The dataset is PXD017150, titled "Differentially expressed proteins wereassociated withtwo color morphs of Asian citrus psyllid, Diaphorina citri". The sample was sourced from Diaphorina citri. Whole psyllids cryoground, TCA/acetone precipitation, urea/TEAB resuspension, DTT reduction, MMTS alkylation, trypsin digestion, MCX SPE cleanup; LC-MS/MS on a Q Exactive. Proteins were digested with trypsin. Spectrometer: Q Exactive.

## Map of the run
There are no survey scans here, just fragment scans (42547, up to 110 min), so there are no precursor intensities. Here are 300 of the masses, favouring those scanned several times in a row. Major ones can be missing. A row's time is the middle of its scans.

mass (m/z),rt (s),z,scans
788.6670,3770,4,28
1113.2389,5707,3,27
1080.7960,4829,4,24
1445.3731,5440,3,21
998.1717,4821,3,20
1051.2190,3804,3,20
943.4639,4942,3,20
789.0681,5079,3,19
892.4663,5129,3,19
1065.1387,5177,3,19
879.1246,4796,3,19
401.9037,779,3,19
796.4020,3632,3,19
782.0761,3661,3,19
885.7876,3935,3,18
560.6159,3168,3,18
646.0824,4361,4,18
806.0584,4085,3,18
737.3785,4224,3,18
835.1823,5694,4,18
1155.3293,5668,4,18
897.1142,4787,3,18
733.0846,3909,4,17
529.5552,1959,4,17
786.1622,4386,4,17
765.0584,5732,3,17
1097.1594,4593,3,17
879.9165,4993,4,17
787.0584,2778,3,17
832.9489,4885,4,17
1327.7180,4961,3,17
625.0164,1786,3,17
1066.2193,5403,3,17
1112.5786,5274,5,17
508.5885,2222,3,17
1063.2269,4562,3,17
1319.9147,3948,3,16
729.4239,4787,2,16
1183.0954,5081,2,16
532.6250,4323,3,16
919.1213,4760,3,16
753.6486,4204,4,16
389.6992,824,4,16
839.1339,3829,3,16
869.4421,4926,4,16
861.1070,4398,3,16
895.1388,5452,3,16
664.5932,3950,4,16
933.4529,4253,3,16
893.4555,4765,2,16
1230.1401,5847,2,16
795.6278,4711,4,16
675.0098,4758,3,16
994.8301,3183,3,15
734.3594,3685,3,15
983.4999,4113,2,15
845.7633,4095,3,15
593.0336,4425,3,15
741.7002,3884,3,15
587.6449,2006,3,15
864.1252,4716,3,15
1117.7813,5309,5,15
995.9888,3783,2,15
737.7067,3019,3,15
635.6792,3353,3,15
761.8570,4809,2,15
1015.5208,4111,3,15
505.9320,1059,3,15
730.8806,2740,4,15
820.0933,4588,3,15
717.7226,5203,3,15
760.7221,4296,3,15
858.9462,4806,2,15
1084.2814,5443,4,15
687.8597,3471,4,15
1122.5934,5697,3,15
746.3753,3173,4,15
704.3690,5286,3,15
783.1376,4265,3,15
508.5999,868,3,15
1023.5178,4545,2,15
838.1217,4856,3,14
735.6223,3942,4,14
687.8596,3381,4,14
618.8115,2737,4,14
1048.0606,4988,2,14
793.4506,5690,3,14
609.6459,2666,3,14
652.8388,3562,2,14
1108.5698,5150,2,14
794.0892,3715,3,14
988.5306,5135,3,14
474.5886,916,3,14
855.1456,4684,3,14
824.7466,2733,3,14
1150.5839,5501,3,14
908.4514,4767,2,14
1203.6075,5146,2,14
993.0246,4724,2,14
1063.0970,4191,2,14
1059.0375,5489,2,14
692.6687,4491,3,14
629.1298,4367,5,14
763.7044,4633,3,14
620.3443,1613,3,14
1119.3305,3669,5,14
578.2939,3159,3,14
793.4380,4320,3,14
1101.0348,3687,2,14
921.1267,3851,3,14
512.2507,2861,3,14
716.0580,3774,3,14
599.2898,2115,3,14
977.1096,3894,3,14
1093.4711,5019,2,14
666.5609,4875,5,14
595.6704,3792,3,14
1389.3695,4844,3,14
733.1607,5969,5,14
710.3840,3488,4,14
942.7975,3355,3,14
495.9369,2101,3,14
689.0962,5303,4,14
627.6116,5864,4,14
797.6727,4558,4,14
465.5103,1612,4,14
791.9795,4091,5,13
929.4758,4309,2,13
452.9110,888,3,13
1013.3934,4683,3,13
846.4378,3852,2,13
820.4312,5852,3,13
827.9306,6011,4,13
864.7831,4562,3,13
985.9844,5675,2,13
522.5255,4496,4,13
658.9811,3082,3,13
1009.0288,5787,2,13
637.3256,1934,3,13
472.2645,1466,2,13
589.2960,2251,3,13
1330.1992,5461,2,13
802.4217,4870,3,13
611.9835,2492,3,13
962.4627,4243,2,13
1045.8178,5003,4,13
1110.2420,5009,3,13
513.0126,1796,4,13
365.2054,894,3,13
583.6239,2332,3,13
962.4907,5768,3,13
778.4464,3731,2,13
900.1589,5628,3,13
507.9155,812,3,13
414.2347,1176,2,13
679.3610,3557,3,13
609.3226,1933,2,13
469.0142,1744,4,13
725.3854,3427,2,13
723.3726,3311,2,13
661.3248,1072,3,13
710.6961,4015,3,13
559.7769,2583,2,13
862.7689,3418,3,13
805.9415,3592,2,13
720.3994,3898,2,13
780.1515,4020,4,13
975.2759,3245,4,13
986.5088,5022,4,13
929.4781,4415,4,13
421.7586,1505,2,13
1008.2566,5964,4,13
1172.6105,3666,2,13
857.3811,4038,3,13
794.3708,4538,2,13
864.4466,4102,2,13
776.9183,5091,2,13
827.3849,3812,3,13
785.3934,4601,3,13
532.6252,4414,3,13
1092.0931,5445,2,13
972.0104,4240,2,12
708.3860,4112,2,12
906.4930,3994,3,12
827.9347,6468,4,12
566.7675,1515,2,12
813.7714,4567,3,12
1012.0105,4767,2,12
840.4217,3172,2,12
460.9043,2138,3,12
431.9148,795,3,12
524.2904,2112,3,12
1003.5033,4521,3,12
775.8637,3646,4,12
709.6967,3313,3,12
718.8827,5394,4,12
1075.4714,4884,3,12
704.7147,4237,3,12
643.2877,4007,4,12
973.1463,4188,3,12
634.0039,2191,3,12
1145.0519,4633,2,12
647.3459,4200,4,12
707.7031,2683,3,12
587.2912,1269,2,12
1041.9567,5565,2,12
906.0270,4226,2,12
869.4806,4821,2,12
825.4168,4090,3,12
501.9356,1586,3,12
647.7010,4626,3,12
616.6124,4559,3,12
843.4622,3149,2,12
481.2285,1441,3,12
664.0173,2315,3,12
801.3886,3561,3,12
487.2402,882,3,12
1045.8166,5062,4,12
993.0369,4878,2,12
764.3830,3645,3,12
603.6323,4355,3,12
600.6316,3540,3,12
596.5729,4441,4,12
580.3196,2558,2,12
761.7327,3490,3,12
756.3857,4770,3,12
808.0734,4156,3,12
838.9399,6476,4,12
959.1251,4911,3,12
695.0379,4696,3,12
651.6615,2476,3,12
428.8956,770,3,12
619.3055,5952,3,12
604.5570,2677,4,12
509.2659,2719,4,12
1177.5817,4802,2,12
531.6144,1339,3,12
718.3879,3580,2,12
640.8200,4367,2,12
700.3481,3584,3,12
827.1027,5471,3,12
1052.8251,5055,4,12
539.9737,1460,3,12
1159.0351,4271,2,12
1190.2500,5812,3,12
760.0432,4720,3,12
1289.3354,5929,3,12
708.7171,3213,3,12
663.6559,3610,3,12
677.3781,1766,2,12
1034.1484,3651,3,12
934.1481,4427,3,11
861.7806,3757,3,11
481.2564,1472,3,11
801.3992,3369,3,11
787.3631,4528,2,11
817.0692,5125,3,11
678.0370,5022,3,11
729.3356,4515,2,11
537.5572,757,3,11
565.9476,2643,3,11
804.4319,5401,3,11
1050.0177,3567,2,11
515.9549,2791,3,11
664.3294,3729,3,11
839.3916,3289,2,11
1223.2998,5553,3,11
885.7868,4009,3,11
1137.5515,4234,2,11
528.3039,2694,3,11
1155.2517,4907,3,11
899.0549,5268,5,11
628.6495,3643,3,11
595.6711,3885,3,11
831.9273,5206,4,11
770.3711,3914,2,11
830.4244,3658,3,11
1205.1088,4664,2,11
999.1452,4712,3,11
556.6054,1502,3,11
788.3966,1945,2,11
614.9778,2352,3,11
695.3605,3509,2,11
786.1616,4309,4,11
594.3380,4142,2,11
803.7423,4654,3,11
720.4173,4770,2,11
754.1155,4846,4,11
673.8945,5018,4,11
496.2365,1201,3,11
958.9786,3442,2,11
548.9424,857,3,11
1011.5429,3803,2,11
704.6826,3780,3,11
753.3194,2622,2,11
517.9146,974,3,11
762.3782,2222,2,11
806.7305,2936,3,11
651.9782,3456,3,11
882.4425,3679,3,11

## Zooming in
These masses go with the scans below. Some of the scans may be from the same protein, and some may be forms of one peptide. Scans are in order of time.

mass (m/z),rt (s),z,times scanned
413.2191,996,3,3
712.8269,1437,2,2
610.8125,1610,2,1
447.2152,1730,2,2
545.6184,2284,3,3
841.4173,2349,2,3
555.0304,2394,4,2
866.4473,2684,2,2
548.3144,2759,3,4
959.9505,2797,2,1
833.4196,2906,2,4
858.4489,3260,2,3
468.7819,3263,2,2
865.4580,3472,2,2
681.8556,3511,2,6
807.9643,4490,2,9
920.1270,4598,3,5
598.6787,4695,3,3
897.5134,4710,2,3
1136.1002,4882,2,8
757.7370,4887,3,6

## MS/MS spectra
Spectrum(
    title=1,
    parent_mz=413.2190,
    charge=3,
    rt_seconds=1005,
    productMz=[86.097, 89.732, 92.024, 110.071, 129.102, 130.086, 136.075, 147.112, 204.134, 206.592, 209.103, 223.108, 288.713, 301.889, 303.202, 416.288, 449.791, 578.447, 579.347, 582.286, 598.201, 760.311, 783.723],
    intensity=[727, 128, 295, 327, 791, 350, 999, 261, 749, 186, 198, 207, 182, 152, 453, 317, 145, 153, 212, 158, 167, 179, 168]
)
Fragment matches: imm. L/I 86.097; y1-H2O 129.102; y1-NH3 130.086; imm. Y 136.075; y1 147.112; y2 204.134; y3 303.202; y4 416.288; y5 579.347
Peptide call: QKADESYLVGK
Est. probability: 99%
Competing matches: none in contention
Protein: Pyruvate carboxylase, mitochondrial isoform X1 (LOC103506729, A0A3Q0IMQ9)

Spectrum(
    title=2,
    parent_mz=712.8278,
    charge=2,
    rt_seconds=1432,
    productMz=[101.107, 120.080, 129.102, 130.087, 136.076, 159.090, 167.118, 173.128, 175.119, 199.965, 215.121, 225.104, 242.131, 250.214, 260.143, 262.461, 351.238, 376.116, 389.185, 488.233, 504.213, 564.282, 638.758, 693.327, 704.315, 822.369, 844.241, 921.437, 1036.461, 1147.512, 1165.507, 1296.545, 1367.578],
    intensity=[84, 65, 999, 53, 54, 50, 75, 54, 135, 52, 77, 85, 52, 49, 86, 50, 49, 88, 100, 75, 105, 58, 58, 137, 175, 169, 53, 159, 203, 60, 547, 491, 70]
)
Fragment matches: a1 101.107; imm. F 120.080; y1 175.119; b2-H2O 242.131; b2 260.143; internal MED 376.116; b3 389.185; b4 504.213; y4 564.282; y5 693.327; p-NH3^2+ 704.315; y6 822.369; y7 921.437; y8 1036.461; y9-H2O 1147.512; y9 1165.507; y10 1296.545
Peptide call: KMEDVEENFQR
Est. probability: 99%
Competing matches: none in contention
Protein: Pyruvate carboxylase, mitochondrial isoform X1 (LOC103506729, A0A3Q0IMQ9)

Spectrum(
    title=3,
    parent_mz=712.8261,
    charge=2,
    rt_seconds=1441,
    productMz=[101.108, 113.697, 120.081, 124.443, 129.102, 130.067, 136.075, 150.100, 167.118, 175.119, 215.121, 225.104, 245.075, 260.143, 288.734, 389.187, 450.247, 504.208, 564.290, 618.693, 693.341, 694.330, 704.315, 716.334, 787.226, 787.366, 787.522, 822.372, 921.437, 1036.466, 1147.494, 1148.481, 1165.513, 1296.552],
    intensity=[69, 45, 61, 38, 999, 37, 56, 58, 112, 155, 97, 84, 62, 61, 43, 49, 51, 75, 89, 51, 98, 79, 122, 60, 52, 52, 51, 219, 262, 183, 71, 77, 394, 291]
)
Same precursor as scan 2 and at about the same time. Recurring here: scan 2's y1, y4, y5, y6, y7, y8, y9 and y10.
Fragment matches: a1 101.108; imm. F 120.081; y1 175.119; internal ED 245.075; b2 260.143; b3 389.187; y3 450.247; b4 504.208; y4 564.290; y5 693.341; p-NH3^2+ 704.315; y6 822.372; y7 921.437; y8 1036.466; y9-H2O 1147.494; y9-NH3 1148.481; y9 1165.513; y10 1296.552
Peptide call: KMEDVEENFQR
Est. probability: 99%
Competing matches: none in contention
Protein: Pyruvate carboxylase, mitochondrial isoform X1 (LOC103506729, A0A3Q0IMQ9)

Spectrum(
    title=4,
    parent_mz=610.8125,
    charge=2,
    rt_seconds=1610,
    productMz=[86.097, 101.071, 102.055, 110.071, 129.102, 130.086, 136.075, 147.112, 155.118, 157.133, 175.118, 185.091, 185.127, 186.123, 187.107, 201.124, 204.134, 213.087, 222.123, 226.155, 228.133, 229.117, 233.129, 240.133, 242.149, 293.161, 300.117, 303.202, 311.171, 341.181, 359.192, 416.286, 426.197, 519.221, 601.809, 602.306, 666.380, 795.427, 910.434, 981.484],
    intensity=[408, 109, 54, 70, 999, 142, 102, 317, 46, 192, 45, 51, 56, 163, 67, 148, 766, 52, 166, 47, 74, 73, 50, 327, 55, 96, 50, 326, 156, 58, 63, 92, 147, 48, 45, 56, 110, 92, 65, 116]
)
Against scan 1, this peptide measures about 17.02 Da lighter. The peaks in common include that scan's y1, y2, y3 and y4.
Fragment matches: imm. L/I 86.097; imm. Q 101.071; imm. E 102.055; y1-H2O 129.102; y1-NH3 130.086; imm. Y 136.075; y1 147.112; y2-H2O 186.123; y2-NH3 187.107; y2 204.134; b2-H2O 222.123; b2 240.133; b3-H2O 293.161; y3 303.202; b3 311.171; y4 416.286; b4 426.197; p-H2O^2+ 601.809; p-H2O^2+ isotope 602.306; y6 666.380; y7 795.427; y9 981.484
Peptide call: (-17.03)-QKADESYLVGK
Est. probability: 99%
Competing matches: none in contention
Protein: Pyruvate carboxylase, mitochondrial isoform X1 (LOC103506729, A0A3Q0IMQ9)

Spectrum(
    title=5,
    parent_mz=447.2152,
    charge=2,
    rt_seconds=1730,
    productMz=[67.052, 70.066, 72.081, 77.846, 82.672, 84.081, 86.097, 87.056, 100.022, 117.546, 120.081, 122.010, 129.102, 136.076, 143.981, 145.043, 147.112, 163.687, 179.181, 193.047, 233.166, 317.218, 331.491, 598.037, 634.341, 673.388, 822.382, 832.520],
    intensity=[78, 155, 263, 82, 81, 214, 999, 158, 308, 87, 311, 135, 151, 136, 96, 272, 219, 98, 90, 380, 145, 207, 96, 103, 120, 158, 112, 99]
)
Fragment matches: imm. K-NH3 84.081; imm. L/I 86.097; imm. N 87.056; y1-H2O 129.102; y1 147.112; a2 193.047; y3 317.218; y6 673.388; y7 822.382
Peptide call: AC(+45.99)NELGIK
Est. probability: 80%
Competing matches: anything else [20%]
Protein: Pyruvate carboxylase, mitochondrial isoform X1 (LOC103506729, A0A3Q0IMQ9), if the peptide is right

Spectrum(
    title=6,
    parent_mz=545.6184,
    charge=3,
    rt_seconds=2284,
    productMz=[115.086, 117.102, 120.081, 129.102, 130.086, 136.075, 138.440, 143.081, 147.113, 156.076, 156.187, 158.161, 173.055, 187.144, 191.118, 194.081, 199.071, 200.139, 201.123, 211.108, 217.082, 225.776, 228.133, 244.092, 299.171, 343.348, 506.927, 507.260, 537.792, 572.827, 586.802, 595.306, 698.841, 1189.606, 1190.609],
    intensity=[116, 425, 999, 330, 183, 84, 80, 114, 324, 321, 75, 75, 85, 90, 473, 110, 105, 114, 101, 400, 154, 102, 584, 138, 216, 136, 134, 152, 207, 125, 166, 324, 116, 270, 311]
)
Fragment matches: b2^2+ 129.102; y1-NH3 130.086; imm. Y 136.075; y1 147.113; y2-H2O 200.139; y2-NH3 201.123; b9^2+ 595.306; b9 1189.606; b9 isotope 1190.609
Peptide call: KKYSLNYYEDLAK
Est. probability: 50%
Competing matches: anything else [50%]
Protein: a variant or close relative of Pyruvate carboxylase, mitochondrial isoform X1 (LOC103506729, A0A3Q0IMQ9), if the peptide is right

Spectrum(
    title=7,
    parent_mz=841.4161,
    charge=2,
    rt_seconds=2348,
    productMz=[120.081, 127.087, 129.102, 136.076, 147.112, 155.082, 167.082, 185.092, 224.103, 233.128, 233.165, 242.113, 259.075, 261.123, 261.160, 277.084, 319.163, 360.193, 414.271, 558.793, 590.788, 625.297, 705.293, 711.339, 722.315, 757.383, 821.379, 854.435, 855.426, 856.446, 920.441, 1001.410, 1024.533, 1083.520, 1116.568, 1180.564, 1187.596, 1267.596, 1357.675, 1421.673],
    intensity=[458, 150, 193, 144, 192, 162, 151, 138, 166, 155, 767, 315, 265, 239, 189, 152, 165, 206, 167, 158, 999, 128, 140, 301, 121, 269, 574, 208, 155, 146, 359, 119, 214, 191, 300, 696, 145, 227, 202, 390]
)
Fragment matches: imm. F 120.081; internal GP-CO 127.087; y1-H2O 129.102; imm. Y 136.076; y1 147.112; internal GP 155.082; internal PS-H2O 167.082; internal PS 185.092; internal GPS-H2O 224.103; internal PY-CO 233.128; a2 233.165; internal GPS 242.113; internal PY 261.123; b2 261.160; y3 319.163; internal PYV 360.193; y10^2+ 590.788; y11-H2O^2+ 625.297; y6-NH3 705.293; y13^2+ 711.339; y6 722.315; y7-CH4SO 757.383; y7 821.379; y8-CH4SO 856.446; y8 920.441; y9 1083.520; y10-CH4SO 1116.568; y10 1180.564; y11 1267.596; y13-CH4SO 1357.675; y13 1421.673
Peptide call: FIGPSPYVVQQM(+15.99)GDK
Est. probability: 99%
Competing matches: none in contention
Protein: Pyruvate carboxylase, mitochondrial isoform X1 (LOC103506729, A0A3Q0IMQ9)

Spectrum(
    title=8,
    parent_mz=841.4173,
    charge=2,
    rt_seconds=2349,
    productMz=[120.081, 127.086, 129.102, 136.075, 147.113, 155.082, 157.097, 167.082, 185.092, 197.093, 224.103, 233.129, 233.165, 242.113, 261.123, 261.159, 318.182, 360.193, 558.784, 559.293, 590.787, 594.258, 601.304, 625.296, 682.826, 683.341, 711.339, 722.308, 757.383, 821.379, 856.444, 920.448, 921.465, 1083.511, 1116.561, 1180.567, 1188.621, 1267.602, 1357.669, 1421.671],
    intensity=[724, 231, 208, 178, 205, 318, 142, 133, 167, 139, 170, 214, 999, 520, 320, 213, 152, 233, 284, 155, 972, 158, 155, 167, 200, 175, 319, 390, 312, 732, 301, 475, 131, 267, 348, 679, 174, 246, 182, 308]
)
Same precursor as scan 7 and at about the same time. Recurring here: scan 7's y7, y8, y9, y10, y10^2+, y11, y13 and y13^2+.
Fragment matches: imm. F 120.081; internal GP-CO 127.086; y1-H2O 129.102; imm. Y 136.075; y1 147.113; internal GP 155.082; internal PS-CO 157.097; internal PS-H2O 167.082; internal PS 185.092; internal GPS-H2O 224.103; internal PY-CO 233.129; a2 233.165; internal GPS 242.113; internal PY 261.123; b2 261.159; b3 318.182; internal PYV 360.193; y10-CH4SO^2+ 558.784; y10^2+ 590.787; y5 594.258; y11-H2O^2+ 625.296; y12^2+ 682.826; y13^2+ 711.339; y6 722.308; y7-CH4SO 757.383; y7 821.379; y8 920.448; y9 1083.511; y10-CH4SO 1116.561; y10 1180.567; y11 1267.602; y13-CH4SO 1357.669; y13 1421.671
Peptide call: FIGPSPYVVQQM(+15.99)GDK
Est. probability: 99%
Competing matches: none in contention
Protein: Pyruvate carboxylase, mitochondrial isoform X1 (LOC103506729, A0A3Q0IMQ9)

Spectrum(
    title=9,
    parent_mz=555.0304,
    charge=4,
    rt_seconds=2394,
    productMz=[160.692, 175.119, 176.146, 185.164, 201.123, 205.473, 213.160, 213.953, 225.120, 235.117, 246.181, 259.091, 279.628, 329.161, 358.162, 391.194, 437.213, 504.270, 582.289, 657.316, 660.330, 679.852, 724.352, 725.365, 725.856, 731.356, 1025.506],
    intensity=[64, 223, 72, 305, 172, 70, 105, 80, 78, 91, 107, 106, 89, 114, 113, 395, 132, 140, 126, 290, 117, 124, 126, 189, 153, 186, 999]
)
Fragment matches: y1 175.119; internal LS 201.123; internal HP 235.117; b6^2+ 329.161; y3 391.194; internal DAIH 437.213; y4 504.270; b6 657.316; y13^2+ 731.356; y9 1025.506
Peptide call: VAKENDVDAIHPGYGFLSER
Est. probability: 90%
Competing matches: none in contention
Protein: Pyruvate carboxylase, mitochondrial isoform X1 (LOC103506729, A0A3Q0IMQ9)

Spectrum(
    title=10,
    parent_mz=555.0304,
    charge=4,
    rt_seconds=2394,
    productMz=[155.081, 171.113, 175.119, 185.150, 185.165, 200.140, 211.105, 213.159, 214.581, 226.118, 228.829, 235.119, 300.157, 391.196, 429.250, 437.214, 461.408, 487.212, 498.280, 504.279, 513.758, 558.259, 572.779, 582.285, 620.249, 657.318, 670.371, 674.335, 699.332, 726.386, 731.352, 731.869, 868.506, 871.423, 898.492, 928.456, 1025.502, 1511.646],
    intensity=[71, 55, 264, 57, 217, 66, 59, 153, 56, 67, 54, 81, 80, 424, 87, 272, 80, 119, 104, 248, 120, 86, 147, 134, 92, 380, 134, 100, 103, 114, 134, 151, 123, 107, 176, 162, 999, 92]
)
The same precursor as scan 9 and at about the same time. Recurring here: scan 9's b6, y1, y3, y4, y9 and y13^2+.
Fragment matches: internal PG 155.081; b2 171.113; y1 175.119; internal AK 200.140; internal HP 235.119; internal DAI 300.157; y3 391.196; internal DAIH 437.214; internal KEND 487.212; y4 504.279; y10-H2O^2+ 572.779; b6 657.318; y13^2+ 731.352; b8 871.423; y8 928.456; y9 1025.502
Peptide call: VAKENDVDAIHPGYGFLSER
Est. probability: 90%
Competing matches: none in contention
Protein: Pyruvate carboxylase, mitochondrial isoform X1 (LOC103506729, A0A3Q0IMQ9)

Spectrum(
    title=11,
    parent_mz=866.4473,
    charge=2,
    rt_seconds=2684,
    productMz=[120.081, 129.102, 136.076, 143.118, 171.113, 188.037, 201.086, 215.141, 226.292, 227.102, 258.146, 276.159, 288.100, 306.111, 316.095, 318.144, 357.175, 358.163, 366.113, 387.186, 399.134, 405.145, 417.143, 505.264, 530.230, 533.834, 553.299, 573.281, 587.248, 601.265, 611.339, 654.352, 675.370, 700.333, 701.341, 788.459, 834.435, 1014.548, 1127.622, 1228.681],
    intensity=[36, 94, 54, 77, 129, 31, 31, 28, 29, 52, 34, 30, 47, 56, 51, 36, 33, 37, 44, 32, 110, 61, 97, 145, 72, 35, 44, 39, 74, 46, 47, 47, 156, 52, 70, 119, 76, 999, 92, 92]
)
Fragment matches: y1-H2O 129.102; a2 143.118; b2 171.113; internal AE 201.086; internal TL 215.141; internal PE 227.102; y2-H2O 258.146; y2 276.159; internal GM(+15.99)T-H2O 288.100; internal GM(+15.99)T 306.111; b4 357.175; y3-NH3 387.186; internal AEGM(+15.99) 405.145; y4 505.264; b6-H2O 587.248; internal PELGLT 611.339; y6 675.370; b7-H2O 700.333; y7 788.459; y9 1014.548; y10 1127.622; y11 1228.681
Peptide call: VAEGM(+15.99)TLPELGLTQEK
Est. probability: 99%
Competing matches: none in contention
Protein: Pyruvate carboxylase, mitochondrial isoform X1 (LOC103506729, A0A3Q0IMQ9)

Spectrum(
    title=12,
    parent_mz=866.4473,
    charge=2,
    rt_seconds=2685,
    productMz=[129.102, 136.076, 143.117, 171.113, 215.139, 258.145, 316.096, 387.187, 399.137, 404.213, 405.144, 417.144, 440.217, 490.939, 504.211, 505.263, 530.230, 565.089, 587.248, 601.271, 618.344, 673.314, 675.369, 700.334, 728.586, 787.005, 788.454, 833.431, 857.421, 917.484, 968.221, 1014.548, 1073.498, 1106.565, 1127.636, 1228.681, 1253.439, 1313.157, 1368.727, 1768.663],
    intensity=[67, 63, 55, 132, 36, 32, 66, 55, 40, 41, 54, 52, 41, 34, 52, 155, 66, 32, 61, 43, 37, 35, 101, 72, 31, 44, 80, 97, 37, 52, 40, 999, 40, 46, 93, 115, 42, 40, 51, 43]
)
The same precursor as scan 11 and at about the same time. The peaks in common include scan 11's b2, y4, y6, y7, y9, y10 and y11.
Fragment matches: y1-H2O 129.102; a2 143.117; b2 171.113; internal TL 215.139; y2-H2O 258.145; y3-NH3 387.187; y3 404.213; internal AEGM(+15.99) 405.144; b5-CH4SO 440.217; b5 504.211; y4 505.263; b6-H2O 587.248; y5 618.344; y6 675.369; b7-H2O 700.334; y7 788.454; y8 917.484; y9 1014.548; y10 1127.636; y11 1228.681
Peptide call: VAEGM(+15.99)TLPELGLTQEK
Est. probability: 99%
Competing matches: none in contention
Protein: Pyruvate carboxylase, mitochondrial isoform X1 (LOC103506729, A0A3Q0IMQ9)

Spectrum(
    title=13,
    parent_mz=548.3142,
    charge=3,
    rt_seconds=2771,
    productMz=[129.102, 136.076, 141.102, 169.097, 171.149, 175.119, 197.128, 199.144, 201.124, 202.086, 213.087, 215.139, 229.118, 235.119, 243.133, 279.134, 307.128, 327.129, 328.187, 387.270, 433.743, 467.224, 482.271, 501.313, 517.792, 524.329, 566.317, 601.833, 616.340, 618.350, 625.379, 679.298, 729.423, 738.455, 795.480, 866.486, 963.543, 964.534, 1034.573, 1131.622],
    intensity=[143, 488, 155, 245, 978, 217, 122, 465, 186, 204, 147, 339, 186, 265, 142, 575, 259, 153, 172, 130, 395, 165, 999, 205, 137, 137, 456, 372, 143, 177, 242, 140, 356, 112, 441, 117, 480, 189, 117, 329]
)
Fragment matches: internal AP-CO 141.102; internal AP 169.097; a2 171.149; y1 175.119; b2 199.144; internal VE-CO 201.124; internal EI-CO 215.139; internal VE 229.118; internal PH 235.119; internal EI 243.133; b3 328.187; y7^2+ 433.743; y8^2+ 482.271; y4 501.313; y9^2+ 517.792; y10^2+ 566.317; y11^2+ 601.833; y5 616.340; y6 729.423; y7 866.486; y8 963.543; y9 1034.573; y10 1131.622
Peptide call: VVEIAPAPHLDINVR
Est. probability: 99%
Competing matches: none in contention
Protein: Pyruvate carboxylase, mitochondrial isoform X1 (LOC103506729, A0A3Q0IMQ9)

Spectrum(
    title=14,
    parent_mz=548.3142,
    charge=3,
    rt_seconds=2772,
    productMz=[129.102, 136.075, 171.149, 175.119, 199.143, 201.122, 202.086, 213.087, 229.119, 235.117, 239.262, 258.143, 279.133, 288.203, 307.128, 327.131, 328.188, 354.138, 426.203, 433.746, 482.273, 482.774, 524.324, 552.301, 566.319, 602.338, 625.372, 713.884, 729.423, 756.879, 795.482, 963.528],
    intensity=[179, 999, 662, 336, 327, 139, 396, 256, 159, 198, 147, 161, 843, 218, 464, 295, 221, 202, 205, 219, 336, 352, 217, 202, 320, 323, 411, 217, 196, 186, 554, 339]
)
The same precursor as scan 13 and at about the same time. The peaks in common include that scan's b2, b3, y1, y6, y7^2+, y8, y8^2+ and y10^2+.
Fragment matches: a2 171.149; y1 175.119; b2 199.143; b3 328.188; y7^2+ 433.746; y8^2+ 482.273; y8^2+ isotope 482.774; y10^2+ 566.319; y13-H2O^2+ 713.884; y6 729.423; y8 963.528
Peptide call: VVEIAPAPHLDINVR
Est. probability: 99%
Competing matches: none in contention
Protein: Pyruvate carboxylase, mitochondrial isoform X1 (LOC103506729, A0A3Q0IMQ9)

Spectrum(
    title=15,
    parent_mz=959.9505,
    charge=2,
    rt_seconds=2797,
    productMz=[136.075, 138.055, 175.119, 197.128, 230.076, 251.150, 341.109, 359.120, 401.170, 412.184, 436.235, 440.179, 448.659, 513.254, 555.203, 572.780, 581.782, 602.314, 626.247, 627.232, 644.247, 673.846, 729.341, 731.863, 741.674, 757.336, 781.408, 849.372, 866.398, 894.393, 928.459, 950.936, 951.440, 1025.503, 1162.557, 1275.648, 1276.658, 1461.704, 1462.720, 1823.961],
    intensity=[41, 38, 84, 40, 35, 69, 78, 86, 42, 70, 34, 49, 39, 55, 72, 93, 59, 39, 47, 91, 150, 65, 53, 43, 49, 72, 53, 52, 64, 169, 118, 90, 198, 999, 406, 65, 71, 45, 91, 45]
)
Compared with scan 9, the neutral mass is about 298.21 Da lighter. Recurring here: scan 9's y1 and y9. Moved by the same mass: scan 9's b6 to 359.120 (b3 here).
Fragment matches: imm. Y 136.075; y1 175.119; internal ND 230.076; internal IH 251.150; b3-H2O 341.109; b3 359.120; b4-H2O 440.179; y9^2+ 513.254; b5-H2O 555.203; y10-H2O^2+ 572.780; y10^2+ 581.782; b6-H2O 626.247; b6-NH3 627.232; b6 644.247; y12^2+ 673.846; a7 729.341; b7 757.336; a8 866.398; b8 894.393; y8 928.459; p-H2O^2+ 950.936; p-NH3^2+ 951.440; y9 1025.503; y10 1162.557; y11 1275.648; y11 isotope 1276.658; y13 1461.704
Peptide call: ENDVDAIHPGYGFLSER
Est. probability: 99%
Competing matches: none in contention
Protein: Pyruvate carboxylase, mitochondrial isoform X1 (LOC103506729, A0A3Q0IMQ9)

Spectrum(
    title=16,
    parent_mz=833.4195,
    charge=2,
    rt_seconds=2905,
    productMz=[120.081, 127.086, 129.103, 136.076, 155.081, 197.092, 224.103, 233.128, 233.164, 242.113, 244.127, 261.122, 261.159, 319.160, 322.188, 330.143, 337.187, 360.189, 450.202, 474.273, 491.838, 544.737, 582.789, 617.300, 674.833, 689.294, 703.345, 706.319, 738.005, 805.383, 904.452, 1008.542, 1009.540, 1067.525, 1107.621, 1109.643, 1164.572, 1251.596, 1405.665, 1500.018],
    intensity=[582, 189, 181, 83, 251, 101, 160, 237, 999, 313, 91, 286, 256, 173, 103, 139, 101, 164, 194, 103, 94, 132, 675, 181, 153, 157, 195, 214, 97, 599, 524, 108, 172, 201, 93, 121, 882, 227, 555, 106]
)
Against scan 7, this peptide measures about 15.99 Da lighter. Recurring here: scan 7's b2 and y3. Shifted by that mass: that scan's y6 to 706.319, y7 to 805.383, y8 to 904.452, y9 to 1067.525, y10 to 1164.572.
Fragment matches: imm. F 120.081; internal GP-CO 127.086; y1-H2O 129.103; imm. Y 136.076; internal GP 155.081; internal GPS-H2O 224.103; internal PY-CO 233.128; a2 233.164; internal GPS 242.113; y2-H2O 244.127; internal PY 261.122; b2 261.159; y3 319.160; internal PYV 360.189; y4 450.202; y10^2+ 582.789; y11-H2O^2+ 617.300; y12^2+ 674.833; y6-NH3 689.294; y13^2+ 703.345; y6 706.319; y7 805.383; y8 904.452; y9 1067.525; y10 1164.572; y11 1251.596; y13 1405.665
Peptide call: FIGPSPYVVQQMGDK
Est. probability: 99%
Competing matches: none in contention
Protein: Pyruvate carboxylase, mitochondrial isoform X1 (LOC103506729, A0A3Q0IMQ9)

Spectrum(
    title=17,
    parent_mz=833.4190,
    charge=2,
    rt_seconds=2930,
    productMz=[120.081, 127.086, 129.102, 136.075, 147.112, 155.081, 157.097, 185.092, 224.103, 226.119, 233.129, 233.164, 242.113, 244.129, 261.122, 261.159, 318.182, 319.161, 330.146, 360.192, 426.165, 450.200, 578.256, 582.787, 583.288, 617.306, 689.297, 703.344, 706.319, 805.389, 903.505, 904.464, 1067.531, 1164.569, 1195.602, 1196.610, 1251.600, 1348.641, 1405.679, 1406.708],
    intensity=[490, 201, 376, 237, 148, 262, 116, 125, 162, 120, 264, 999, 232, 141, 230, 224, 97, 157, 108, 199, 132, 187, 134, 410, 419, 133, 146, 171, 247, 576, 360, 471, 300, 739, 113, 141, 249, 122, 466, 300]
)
The same precursor as scan 16 and at about the same time. The peaks in common include scan 16's y7, y8, y9, y10, y10^2+, y11, y13 and y13^2+.
Fragment matches: imm. F 120.081; internal GP-CO 127.086; y1-H2O 129.102; imm. Y 136.075; y1 147.112; internal GP 155.081; internal PS-CO 157.097; internal PS 185.092; internal GPS-H2O 224.103; internal PY-CO 233.129; a2 233.164; internal GPS 242.113; y2-H2O 244.129; internal PY 261.122; b2 261.159; b3 318.182; y3 319.161; internal PYV 360.192; y4 450.200; y5 578.256; y10^2+ 582.787; y10^2+ isotope 583.288; y11-H2O^2+ 617.306; y6-NH3 689.297; y13^2+ 703.344; y6 706.319; y7 805.389; y8 904.464; y9 1067.531; y10 1164.569; y11 1251.600; y12 1348.641; y13 1405.679
Peptide call: FIGPSPYVVQQMGDK
Est. probability: 99%
Competing matches: none in contention
Protein: Pyruvate carboxylase, mitochondrial isoform X1 (LOC103506729, A0A3Q0IMQ9)

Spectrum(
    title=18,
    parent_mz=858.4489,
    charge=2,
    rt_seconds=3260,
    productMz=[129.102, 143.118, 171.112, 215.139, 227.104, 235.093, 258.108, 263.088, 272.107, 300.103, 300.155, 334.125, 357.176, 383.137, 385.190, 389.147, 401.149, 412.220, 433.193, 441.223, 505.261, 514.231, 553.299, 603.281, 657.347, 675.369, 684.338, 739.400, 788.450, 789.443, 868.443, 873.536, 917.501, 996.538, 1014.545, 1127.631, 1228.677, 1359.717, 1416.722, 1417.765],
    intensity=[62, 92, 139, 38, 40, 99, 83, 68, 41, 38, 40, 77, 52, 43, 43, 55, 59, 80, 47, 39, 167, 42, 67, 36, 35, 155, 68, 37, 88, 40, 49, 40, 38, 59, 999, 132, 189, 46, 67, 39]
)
Against scan 11, this peptide measures about 16.00 Da lighter. Shared peaks include scan 11's b2, b4, y4, y6, y7, y9, y10 and y11.
Fragment matches: y1-H2O 129.102; a2 143.118; b2 171.112; internal TL 215.139; internal PE 227.104; internal QE 258.108; b3 300.155; b4 357.176; internal AEGM 389.147; y4 505.261; y6 675.369; b7-H2O 684.338; y7 788.450; y8 917.501; y9-H2O 996.538; y9 1014.545; y10 1127.631; y11 1228.677; y12 1359.717
Peptide call: VAEGMTLPELGLTQEK
Est. probability: 99%
Competing matches: none in contention
Protein: Pyruvate carboxylase, mitochondrial isoform X1 (LOC103506729, A0A3Q0IMQ9)

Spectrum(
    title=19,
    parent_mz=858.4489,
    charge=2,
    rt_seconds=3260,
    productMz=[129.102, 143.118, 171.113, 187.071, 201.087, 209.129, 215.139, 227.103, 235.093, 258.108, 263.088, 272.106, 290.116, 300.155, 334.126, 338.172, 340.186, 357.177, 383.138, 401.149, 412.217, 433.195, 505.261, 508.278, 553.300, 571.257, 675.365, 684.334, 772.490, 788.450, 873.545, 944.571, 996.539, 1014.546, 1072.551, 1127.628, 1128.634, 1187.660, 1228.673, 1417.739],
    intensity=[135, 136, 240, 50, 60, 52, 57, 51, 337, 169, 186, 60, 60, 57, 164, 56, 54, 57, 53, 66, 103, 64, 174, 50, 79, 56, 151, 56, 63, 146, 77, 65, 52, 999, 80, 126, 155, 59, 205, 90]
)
Same precursor as scan 18 and at about the same time. The peaks in common include that scan's b3, b4, y4, y6, y7, y9, y10 and y11.
Fragment matches: y1-H2O 129.102; a2 143.118; b2 171.113; internal EG 187.071; internal AE 201.087; internal TL 215.139; internal PE 227.103; internal QE 258.108; internal GMT-H2O 272.106; internal GMT 290.116; b3 300.155; internal LPE 340.186; b4 357.177; y4 505.261; b6-H2O 571.257; y6 675.365; b7-H2O 684.334; y7 788.450; y9-H2O 996.539; y9 1014.546; y10 1127.628; y10 isotope 1128.634; y11 1228.673
Peptide call: VAEGMTLPELGLTQEK
Est. probability: 99%
Competing matches: none in contention
Protein: Pyruvate carboxylase, mitochondrial isoform X1 (LOC103506729, A0A3Q0IMQ9)
Another precursor seems to contribute: C(+45.99)IAVLDKLETANADQATGVEIVKK/3 at m/z 859.12, with b2 263.088; b3 334.126; b4 433.195; y7 772.490; y9 944.571; y11 1187.660

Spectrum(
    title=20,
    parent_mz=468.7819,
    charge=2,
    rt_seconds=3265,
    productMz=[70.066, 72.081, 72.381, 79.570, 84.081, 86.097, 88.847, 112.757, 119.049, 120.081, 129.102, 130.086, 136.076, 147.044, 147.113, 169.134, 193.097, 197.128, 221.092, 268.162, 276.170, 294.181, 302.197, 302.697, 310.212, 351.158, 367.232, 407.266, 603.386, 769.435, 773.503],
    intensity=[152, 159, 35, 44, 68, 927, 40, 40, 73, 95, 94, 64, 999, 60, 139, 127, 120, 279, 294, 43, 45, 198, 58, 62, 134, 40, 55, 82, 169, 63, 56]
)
Fragment matches: imm. P 70.066; imm. V 72.081; imm. K-NH3 84.081; imm. L/I 86.097; imm. F 120.081; y1-H2O 129.102; y1-NH3 130.086; imm. Y 136.076; y1 147.113; internal PV-CO 169.134; a2 193.097; internal PV 197.128; b2 221.092; y2-H2O 276.170; y2 294.181; y5^2+ 302.197; internal LPV 310.212; internal GLPV 367.232; y3 407.266; y5 603.386
Peptide call: YGLPVIFK
Est. probability: 99%
Competing matches: none in contention
Protein: Pyruvate carboxylase, mitochondrial isoform X1 (LOC103506729, A0A3Q0IMQ9)

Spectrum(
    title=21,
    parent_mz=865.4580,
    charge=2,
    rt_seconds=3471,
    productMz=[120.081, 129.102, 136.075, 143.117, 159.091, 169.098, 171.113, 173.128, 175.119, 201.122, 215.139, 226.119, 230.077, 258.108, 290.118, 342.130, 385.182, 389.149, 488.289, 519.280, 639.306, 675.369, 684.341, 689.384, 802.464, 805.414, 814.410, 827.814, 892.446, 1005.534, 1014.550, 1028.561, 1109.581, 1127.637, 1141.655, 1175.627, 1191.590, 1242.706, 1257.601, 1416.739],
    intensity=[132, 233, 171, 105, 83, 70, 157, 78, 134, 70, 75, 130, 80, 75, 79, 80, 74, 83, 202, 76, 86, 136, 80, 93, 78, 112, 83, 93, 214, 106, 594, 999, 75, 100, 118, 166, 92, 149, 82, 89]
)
Fragment matches: y1-H2O 129.102; a2 143.117; b2 171.113; internal AEG 258.108; internal GMT 290.118; internal AEGM 389.149; y4 519.280; b7-H2O 684.341; y6 689.384; y7 802.464; y9 1028.561; y10 1141.655; y11 1242.706
Peptide call: VAEGMTLPELGLTQE(+14.02)K
Est. probability: 35%
Competing matches: anything else [65%]
Protein: Pyruvate carboxylase, mitochondrial isoform X1 (LOC103506729, A0A3Q0IMQ9), if the peptide is right

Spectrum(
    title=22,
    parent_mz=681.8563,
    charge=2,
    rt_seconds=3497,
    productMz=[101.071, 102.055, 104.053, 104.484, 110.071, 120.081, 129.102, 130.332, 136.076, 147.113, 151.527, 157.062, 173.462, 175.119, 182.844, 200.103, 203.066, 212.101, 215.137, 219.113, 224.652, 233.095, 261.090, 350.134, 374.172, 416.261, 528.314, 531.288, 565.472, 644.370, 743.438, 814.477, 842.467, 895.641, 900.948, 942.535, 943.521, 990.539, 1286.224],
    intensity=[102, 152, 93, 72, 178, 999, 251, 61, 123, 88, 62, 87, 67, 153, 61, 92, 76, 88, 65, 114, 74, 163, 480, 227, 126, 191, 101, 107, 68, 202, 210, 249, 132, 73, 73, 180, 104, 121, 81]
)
Fragment matches: imm. Q 101.071; imm. F 120.081; y1 175.119; internal AQ 200.103; b2 203.066; internal FA 219.113; b3 350.134; y4 416.261; y5 531.288; y6 644.370; y7 743.438; y8 814.477; y9 942.535
Peptide call: SDFAQAVLDAGIR
Est. probability: 99%
Competing matches: none in contention
Protein: Pyruvate carboxylase, mitochondrial isoform X1 (LOC103506729, A0A3Q0IMQ9)

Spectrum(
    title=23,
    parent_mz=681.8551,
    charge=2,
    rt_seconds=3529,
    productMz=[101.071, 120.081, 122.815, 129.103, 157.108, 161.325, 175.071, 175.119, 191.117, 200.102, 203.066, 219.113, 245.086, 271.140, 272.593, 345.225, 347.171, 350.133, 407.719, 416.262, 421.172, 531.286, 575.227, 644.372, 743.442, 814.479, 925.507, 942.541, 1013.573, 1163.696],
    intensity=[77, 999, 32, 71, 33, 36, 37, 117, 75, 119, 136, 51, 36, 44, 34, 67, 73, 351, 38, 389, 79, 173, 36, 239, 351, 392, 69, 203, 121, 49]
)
Same precursor as scan 22. Recurring here: scan 22's b3, y1, y4, y5, y6, y7, y8 and y9.
Fragment matches: imm. Q 101.071; imm. F 120.081; y1-H2O 157.108; a2 175.071; y1 175.119; internal FA-CO 191.117; internal AQ 200.102; b2 203.066; internal FA 219.113; internal AQA 271.140; y3 345.225; internal FAQ 347.171; b3 350.133; y4 416.262; b4 421.172; y5 531.286; y6 644.372; y7 743.442; y8 814.479; y9-NH3 925.507; y9 942.541; y10 1013.573
Peptide call: SDFAQAVLDAGIR
Est. probability: 99%
Competing matches: none in contention
Protein: Pyruvate carboxylase, mitochondrial isoform X1 (LOC103506729, A0A3Q0IMQ9)

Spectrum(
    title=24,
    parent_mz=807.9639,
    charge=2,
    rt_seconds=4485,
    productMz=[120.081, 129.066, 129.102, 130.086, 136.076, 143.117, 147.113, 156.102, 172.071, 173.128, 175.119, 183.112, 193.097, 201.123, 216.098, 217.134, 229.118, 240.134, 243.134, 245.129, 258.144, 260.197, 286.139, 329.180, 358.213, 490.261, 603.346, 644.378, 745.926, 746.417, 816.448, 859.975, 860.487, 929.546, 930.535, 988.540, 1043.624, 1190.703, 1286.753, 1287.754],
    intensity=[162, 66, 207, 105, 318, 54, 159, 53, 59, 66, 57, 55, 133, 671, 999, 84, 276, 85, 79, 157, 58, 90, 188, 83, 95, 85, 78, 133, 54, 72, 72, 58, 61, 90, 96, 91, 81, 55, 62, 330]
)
Fragment matches: imm. F 120.081; y1-H2O 129.102; y1-NH3 130.086; y1 147.113; b2 216.098; y2-NH3 258.144; b3 329.180; internal IPF 358.213; y4 490.261; y5 603.346; y7 816.448; y8 929.546; y11 1286.753
Peptide call: TNIPFLLNVLTNQK
Est. probability: 99%
Competing matches: none in contention
Protein: Pyruvate carboxylase, mitochondrial isoform X1 (LOC103506729, A0A3Q0IMQ9)

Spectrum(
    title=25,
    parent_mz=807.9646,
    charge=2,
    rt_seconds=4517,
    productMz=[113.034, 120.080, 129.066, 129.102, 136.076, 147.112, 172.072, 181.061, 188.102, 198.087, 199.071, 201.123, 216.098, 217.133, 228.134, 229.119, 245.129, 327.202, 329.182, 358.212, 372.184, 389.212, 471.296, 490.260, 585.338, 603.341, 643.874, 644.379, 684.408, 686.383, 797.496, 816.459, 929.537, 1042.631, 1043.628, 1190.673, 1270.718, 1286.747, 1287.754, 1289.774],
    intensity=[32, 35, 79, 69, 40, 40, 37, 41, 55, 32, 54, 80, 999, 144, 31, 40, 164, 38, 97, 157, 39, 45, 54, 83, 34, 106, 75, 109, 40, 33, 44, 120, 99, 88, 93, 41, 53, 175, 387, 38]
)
Same precursor as scan 24. The peaks in common include scan 24's b2, b3, y1, y4, y5, y7, y8 and y11.
Fragment matches: imm. F 120.080; y1-H2O 129.102; y1 147.112; a2 188.102; b2-H2O 198.087; b2-NH3 199.071; b2 216.098; internal PF-CO 217.133; internal NI 228.134; internal PF 245.129; internal LNV 327.202; b3 329.182; internal IPF 358.212; y3-NH3 372.184; y3 389.212; internal IPFL 471.296; y4 490.260; y5-H2O 585.338; y5 603.341; y11^2+ 643.874; y11^2+ isotope 644.379; y6-H2O 684.408; b6 686.383; y7 816.459; y8 929.537; y9 1042.631; y9 isotope 1043.628; y11 1286.747
Peptide call: TNIPFLLNVLTNQK
Est. probability: 99%
Competing matches: none in contention
Protein: Pyruvate carboxylase, mitochondrial isoform X1 (LOC103506729, A0A3Q0IMQ9)

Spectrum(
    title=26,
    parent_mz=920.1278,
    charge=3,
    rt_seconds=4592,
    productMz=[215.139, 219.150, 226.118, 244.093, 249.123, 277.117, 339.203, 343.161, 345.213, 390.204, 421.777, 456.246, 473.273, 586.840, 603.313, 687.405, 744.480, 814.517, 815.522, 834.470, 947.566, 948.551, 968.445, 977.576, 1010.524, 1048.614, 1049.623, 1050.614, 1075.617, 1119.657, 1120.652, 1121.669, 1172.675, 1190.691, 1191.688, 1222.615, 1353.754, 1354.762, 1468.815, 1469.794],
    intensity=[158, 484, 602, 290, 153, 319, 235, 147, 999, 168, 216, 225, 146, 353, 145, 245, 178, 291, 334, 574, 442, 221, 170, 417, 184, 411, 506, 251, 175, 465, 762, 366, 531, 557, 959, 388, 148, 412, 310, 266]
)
Fragment matches: a2 219.150; internal N(+0.98)GA 244.093; internal PQL 339.203; internal VN(+0.98)GA 343.161; y3 345.213; y4-NH3 456.246; y4 473.273; y10^2+ 586.840; y6 687.405; y7 834.470; y8 947.566; b9 968.445; y9 1075.617; y10 1172.675
Peptide call: FVN(+0.98)GAVDTYFIDENPQLFTLQPTK
Est. probability: 85%
Competing matches: FVNGAVDTYFIDEN(+0.98)PQLFTLQPTK [5%]
Protein: Pyruvate carboxylase, mitochondrial isoform X1 (LOC103506729, A0A3Q0IMQ9)

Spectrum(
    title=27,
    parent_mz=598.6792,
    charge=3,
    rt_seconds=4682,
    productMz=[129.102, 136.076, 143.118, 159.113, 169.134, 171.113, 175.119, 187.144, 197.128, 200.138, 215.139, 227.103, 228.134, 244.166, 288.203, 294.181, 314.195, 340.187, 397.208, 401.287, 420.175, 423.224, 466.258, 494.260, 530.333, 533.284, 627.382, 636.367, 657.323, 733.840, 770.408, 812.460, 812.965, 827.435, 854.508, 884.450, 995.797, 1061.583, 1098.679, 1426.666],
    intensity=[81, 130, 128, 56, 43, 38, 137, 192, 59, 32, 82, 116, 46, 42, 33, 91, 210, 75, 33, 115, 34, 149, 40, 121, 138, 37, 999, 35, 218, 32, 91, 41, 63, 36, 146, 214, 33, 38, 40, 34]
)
Fragment matches: imm. Y 136.076; a2 143.118; internal PV-CO 169.134; b2 171.113; y1 175.119; internal PV 197.128; internal LN-CO 200.138; internal PE 227.103; internal LN 228.134; y2 288.203; internal PPV 294.181; y5^2+ 314.195; internal IPE 340.187; internal PVEA 397.208; y3 401.287; internal PPVE 423.224; internal PPVEA 494.260; y4 530.333; y5 627.382; internal PPVEAY 657.323; y14^2+ 812.460; y14^2+ isotope 812.965; b8 827.435; y7 854.508
Peptide call: GLPPVEAYLNIPEIIR
Est. probability: 99%
Competing matches: none in contention
Protein: Pyruvate carboxylase, mitochondrial isoform X1 (LOC103506729, A0A3Q0IMQ9)

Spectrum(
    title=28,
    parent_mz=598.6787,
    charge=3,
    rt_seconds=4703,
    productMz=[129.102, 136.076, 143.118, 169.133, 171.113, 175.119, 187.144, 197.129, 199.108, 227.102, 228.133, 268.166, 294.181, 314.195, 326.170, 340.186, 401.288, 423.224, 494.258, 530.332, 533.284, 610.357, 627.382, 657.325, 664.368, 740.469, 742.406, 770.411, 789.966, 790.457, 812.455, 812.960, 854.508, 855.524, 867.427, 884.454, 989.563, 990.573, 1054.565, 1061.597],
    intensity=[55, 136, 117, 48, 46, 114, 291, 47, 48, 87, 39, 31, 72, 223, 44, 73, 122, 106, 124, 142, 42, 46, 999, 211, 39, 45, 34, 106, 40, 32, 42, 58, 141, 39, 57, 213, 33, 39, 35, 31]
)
Same precursor as scan 27 and at about the same time. The peaks in common include scan 27's b2, y1, y3, y4, y5, y5^2+, y7 and y14^2+.
Fragment matches: imm. Y 136.076; a2 143.118; internal PV-CO 169.133; b2 171.113; y1 175.119; internal PV 197.129; internal PE-CO 199.108; internal PE 227.102; internal LN 228.133; b3 268.166; internal PPV 294.181; y5^2+ 314.195; internal PVE 326.170; internal IPE 340.186; y3 401.288; internal PPVE 423.224; internal PPVEA 494.258; y4 530.332; y5-NH3 610.357; y5 627.382; internal PPVEAY 657.325; b7 664.368; y6 740.469; y14^2+ 812.455; y14^2+ isotope 812.960; y7 854.508; b10 1054.565
Peptide call: GLPPVEAYLNIPEIIR
Est. probability: 99%
Competing matches: none in contention
Protein: Pyruvate carboxylase, mitochondrial isoform X1 (LOC103506729, A0A3Q0IMQ9)

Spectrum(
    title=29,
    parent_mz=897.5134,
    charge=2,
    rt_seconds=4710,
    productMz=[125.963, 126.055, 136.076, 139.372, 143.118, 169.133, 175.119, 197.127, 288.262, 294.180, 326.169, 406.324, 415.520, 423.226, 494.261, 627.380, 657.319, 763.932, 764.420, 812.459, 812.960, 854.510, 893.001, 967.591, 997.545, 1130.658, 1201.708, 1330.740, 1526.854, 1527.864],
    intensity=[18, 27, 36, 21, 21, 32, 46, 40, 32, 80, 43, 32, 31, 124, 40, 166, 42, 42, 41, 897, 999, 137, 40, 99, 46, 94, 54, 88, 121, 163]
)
Same neutral mass as scan 28, in a different charge state and at about the same time. Recurring here: scan 28's y1, y5, y7 and y14^2+.
Fragment matches: imm. Y 136.076; a2 143.118; internal PV-CO 169.133; y1 175.119; internal PV 197.127; internal PPV 294.180; internal PVE 326.169; internal PPVE 423.226; internal PPVEA 494.261; y5 627.380; y13^2+ 763.932; y14^2+ 812.459; y14^2+ isotope 812.960; y7 854.510; y8 967.591; y9 1130.658; y11 1330.740; y13 1526.854; y13 isotope 1527.864
Peptide call: GLPPVEAYLNIPEIIR
Est. probability: 99%
Competing matches: none in contention
Protein: Pyruvate carboxylase, mitochondrial isoform X1 (LOC103506729, A0A3Q0IMQ9)

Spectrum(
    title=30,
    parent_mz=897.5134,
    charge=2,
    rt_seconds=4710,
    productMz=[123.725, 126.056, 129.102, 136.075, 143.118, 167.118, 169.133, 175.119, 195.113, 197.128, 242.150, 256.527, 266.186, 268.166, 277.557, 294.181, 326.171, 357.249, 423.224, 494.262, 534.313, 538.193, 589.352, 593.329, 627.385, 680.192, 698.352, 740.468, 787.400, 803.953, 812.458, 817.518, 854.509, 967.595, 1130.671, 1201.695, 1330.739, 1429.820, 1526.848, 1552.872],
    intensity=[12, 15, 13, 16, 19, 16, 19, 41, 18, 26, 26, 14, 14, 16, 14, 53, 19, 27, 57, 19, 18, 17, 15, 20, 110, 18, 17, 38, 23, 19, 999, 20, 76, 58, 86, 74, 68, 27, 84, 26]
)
Same precursor as scan 29 and at about the same time. Shared peaks include that scan's y1, y5, y7, y8, y9, y11, y13 and y14^2+.
Fragment matches: imm. Y 136.075; a2 143.118; internal PP-CO 167.118; internal PV-CO 169.133; y1 175.119; internal PP 195.113; internal PV 197.128; b3 268.166; internal PPV 294.181; internal PVE 326.171; internal PPVE 423.224; internal PPVEA 494.262; b6 593.329; y5 627.385; y6 740.468; y14-NH3^2+ 803.953; y14^2+ 812.458; y7 854.509; y8 967.595; y9 1130.671; y10 1201.695; y11 1330.739; y12 1429.820; y13 1526.848
Peptide call: GLPPVEAYLNIPEIIR
Est. probability: 99%
Competing matches: none in contention
Protein: Pyruvate carboxylase, mitochondrial isoform X1 (LOC103506729, A0A3Q0IMQ9)

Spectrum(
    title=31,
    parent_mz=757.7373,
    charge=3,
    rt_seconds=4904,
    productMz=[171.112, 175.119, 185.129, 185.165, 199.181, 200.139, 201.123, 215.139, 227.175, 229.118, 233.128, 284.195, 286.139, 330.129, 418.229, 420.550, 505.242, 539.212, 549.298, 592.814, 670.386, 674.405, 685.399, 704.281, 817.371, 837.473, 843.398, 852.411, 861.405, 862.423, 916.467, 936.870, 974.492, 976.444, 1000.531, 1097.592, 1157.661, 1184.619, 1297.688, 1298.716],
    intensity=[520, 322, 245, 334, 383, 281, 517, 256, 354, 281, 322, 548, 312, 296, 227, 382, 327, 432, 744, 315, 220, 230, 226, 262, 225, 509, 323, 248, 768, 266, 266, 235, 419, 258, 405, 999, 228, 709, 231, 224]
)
Fragment matches: internal AI 185.129; internal II-CO 199.181; a2 201.123; internal II 227.175; b2 229.118; b3 286.139; internal PYYD 539.212; y9^2+ 549.298; y10^2+ 592.814; y6 674.405; y7 837.473; b10-H2O 843.398; b10 861.405; b11 974.492; y8 1000.531; y9 1097.592; y10 1184.619; y11 1297.688
Peptide call: LDGASAFAGAIISPYYDSLLVK
Est. probability: 90%
Competing matches: none in contention
Protein: Pyruvate carboxylase, mitochondrial isoform X1 (LOC103506729, A0A3Q0IMQ9)

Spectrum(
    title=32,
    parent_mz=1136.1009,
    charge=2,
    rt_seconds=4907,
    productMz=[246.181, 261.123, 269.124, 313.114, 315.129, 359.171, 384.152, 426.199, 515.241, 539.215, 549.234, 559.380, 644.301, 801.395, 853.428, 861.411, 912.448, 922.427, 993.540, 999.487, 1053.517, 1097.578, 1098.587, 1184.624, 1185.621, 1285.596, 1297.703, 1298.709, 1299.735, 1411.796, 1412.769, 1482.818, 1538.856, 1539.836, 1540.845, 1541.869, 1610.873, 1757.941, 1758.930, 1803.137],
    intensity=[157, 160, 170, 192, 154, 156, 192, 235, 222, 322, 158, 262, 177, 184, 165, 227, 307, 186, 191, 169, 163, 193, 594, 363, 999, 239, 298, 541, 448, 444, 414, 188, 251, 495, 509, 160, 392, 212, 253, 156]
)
Same neutral mass as scan 31, in a different charge state and at about the same time. Shared peaks include scan 31's b10, y9, y10 and y11.
Fragment matches: y2 246.181; b5-H2O 426.199; b6 515.241; internal PYYD 539.215; y5 559.380; b7-H2O 644.301; b10 861.411; y19^2+ 993.540; y9 1097.578; y10 1184.624; y11 1297.703; y14 1538.856
Peptide call: LDGASAFAGAIISPYYDSLLVK
Est. probability: 90%
Competing matches: none in contention
Protein: Pyruvate carboxylase, mitochondrial isoform X1 (LOC103506729, A0A3Q0IMQ9)

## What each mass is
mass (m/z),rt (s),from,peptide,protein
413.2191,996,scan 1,QKADESYLVGK,"Pyruvate carboxylase, mitochondrial isoform X1 (A0A3Q0IMQ9)"
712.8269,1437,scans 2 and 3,KMEDVEENFQR,"Pyruvate carboxylase, mitochondrial isoform X1 (A0A3Q0IMQ9)"
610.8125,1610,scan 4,(-17.03)-QKADESYLVGK,"Pyruvate carboxylase, mitochondrial isoform X1 (A0A3Q0IMQ9)"
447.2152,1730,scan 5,AC(+45.99)NELGIK (uncertain),"Pyruvate carboxylase, mitochondrial isoform X1 (A0A3Q0IMQ9), if the peptide is right"
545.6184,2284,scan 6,KKYSLNYYEDLAK (only a guess),"a variant or close relative of Pyruvate carboxylase, mitochondrial isoform X1 (A0A3Q0IMQ9), if the peptide is right"
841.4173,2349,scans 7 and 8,FIGPSPYVVQQM(+15.99)GDK,"Pyruvate carboxylase, mitochondrial isoform X1 (A0A3Q0IMQ9)"
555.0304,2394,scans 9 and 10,VAKENDVDAIHPGYGFLSER,"Pyruvate carboxylase, mitochondrial isoform X1 (A0A3Q0IMQ9)"
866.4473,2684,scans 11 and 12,VAEGM(+15.99)TLPELGLTQEK,"Pyruvate carboxylase, mitochondrial isoform X1 (A0A3Q0IMQ9)"
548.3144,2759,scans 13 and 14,VVEIAPAPHLDINVR,"Pyruvate carboxylase, mitochondrial isoform X1 (A0A3Q0IMQ9)"
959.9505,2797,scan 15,ENDVDAIHPGYGFLSER,"Pyruvate carboxylase, mitochondrial isoform X1 (A0A3Q0IMQ9)"
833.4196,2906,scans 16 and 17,FIGPSPYVVQQMGDK,"Pyruvate carboxylase, mitochondrial isoform X1 (A0A3Q0IMQ9)"
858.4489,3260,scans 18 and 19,VAEGMTLPELGLTQEK,"Pyruvate carboxylase, mitochondrial isoform X1 (A0A3Q0IMQ9)"
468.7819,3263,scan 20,YGLPVIFK,"Pyruvate carboxylase, mitochondrial isoform X1 (A0A3Q0IMQ9)"
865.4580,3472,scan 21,VAEGMTLPELGLTQE(+14.02)K (only a guess),"Pyruvate carboxylase, mitochondrial isoform X1 (A0A3Q0IMQ9), if the peptide is right"
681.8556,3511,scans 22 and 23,SDFAQAVLDAGIR,"Pyruvate carboxylase, mitochondrial isoform X1 (A0A3Q0IMQ9)"
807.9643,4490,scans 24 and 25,TNIPFLLNVLTNQK,"Pyruvate carboxylase, mitochondrial isoform X1 (A0A3Q0IMQ9)"
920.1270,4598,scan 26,FVN(+0.98)GAVDTYFIDENPQLFTLQPTK,"Pyruvate carboxylase, mitochondrial isoform X1 (A0A3Q0IMQ9)"
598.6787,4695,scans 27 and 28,GLPPVEAYLNIPEIIR,"Pyruvate carboxylase, mitochondrial isoform X1 (A0A3Q0IMQ9)"
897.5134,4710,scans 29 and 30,GLPPVEAYLNIPEIIR,"Pyruvate carboxylase, mitochondrial isoform X1 (A0A3Q0IMQ9)"
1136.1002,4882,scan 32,LDGASAFAGAIISPYYDSLLVK,"Pyruvate carboxylase, mitochondrial isoform X1 (A0A3Q0IMQ9)"
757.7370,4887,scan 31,LDGASAFAGAIISPYYDSLLVK,"Pyruvate carboxylase, mitochondrial isoform X1 (A0A3Q0IMQ9)"

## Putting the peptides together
- Scans 1, 2, 3, 4, 7, 8, 9, 10, 11, 12, 13, 14, 15, 16, 17, 18, 19, 20, 22, 23, 24, 25, 26, 27, 28, 29, 30, 31 and 32: 13 peptides of Pyruvate carboxylase, mitochondrial isoform X1 (LOC103506729, A0A3Q0IMQ9). These scans cover residues 78-152, 187-194, 209-219, 274-288, 351-366, 407-428 and 457-494 of its 770 residues. Scans 5, 6 and 21 may belong here too.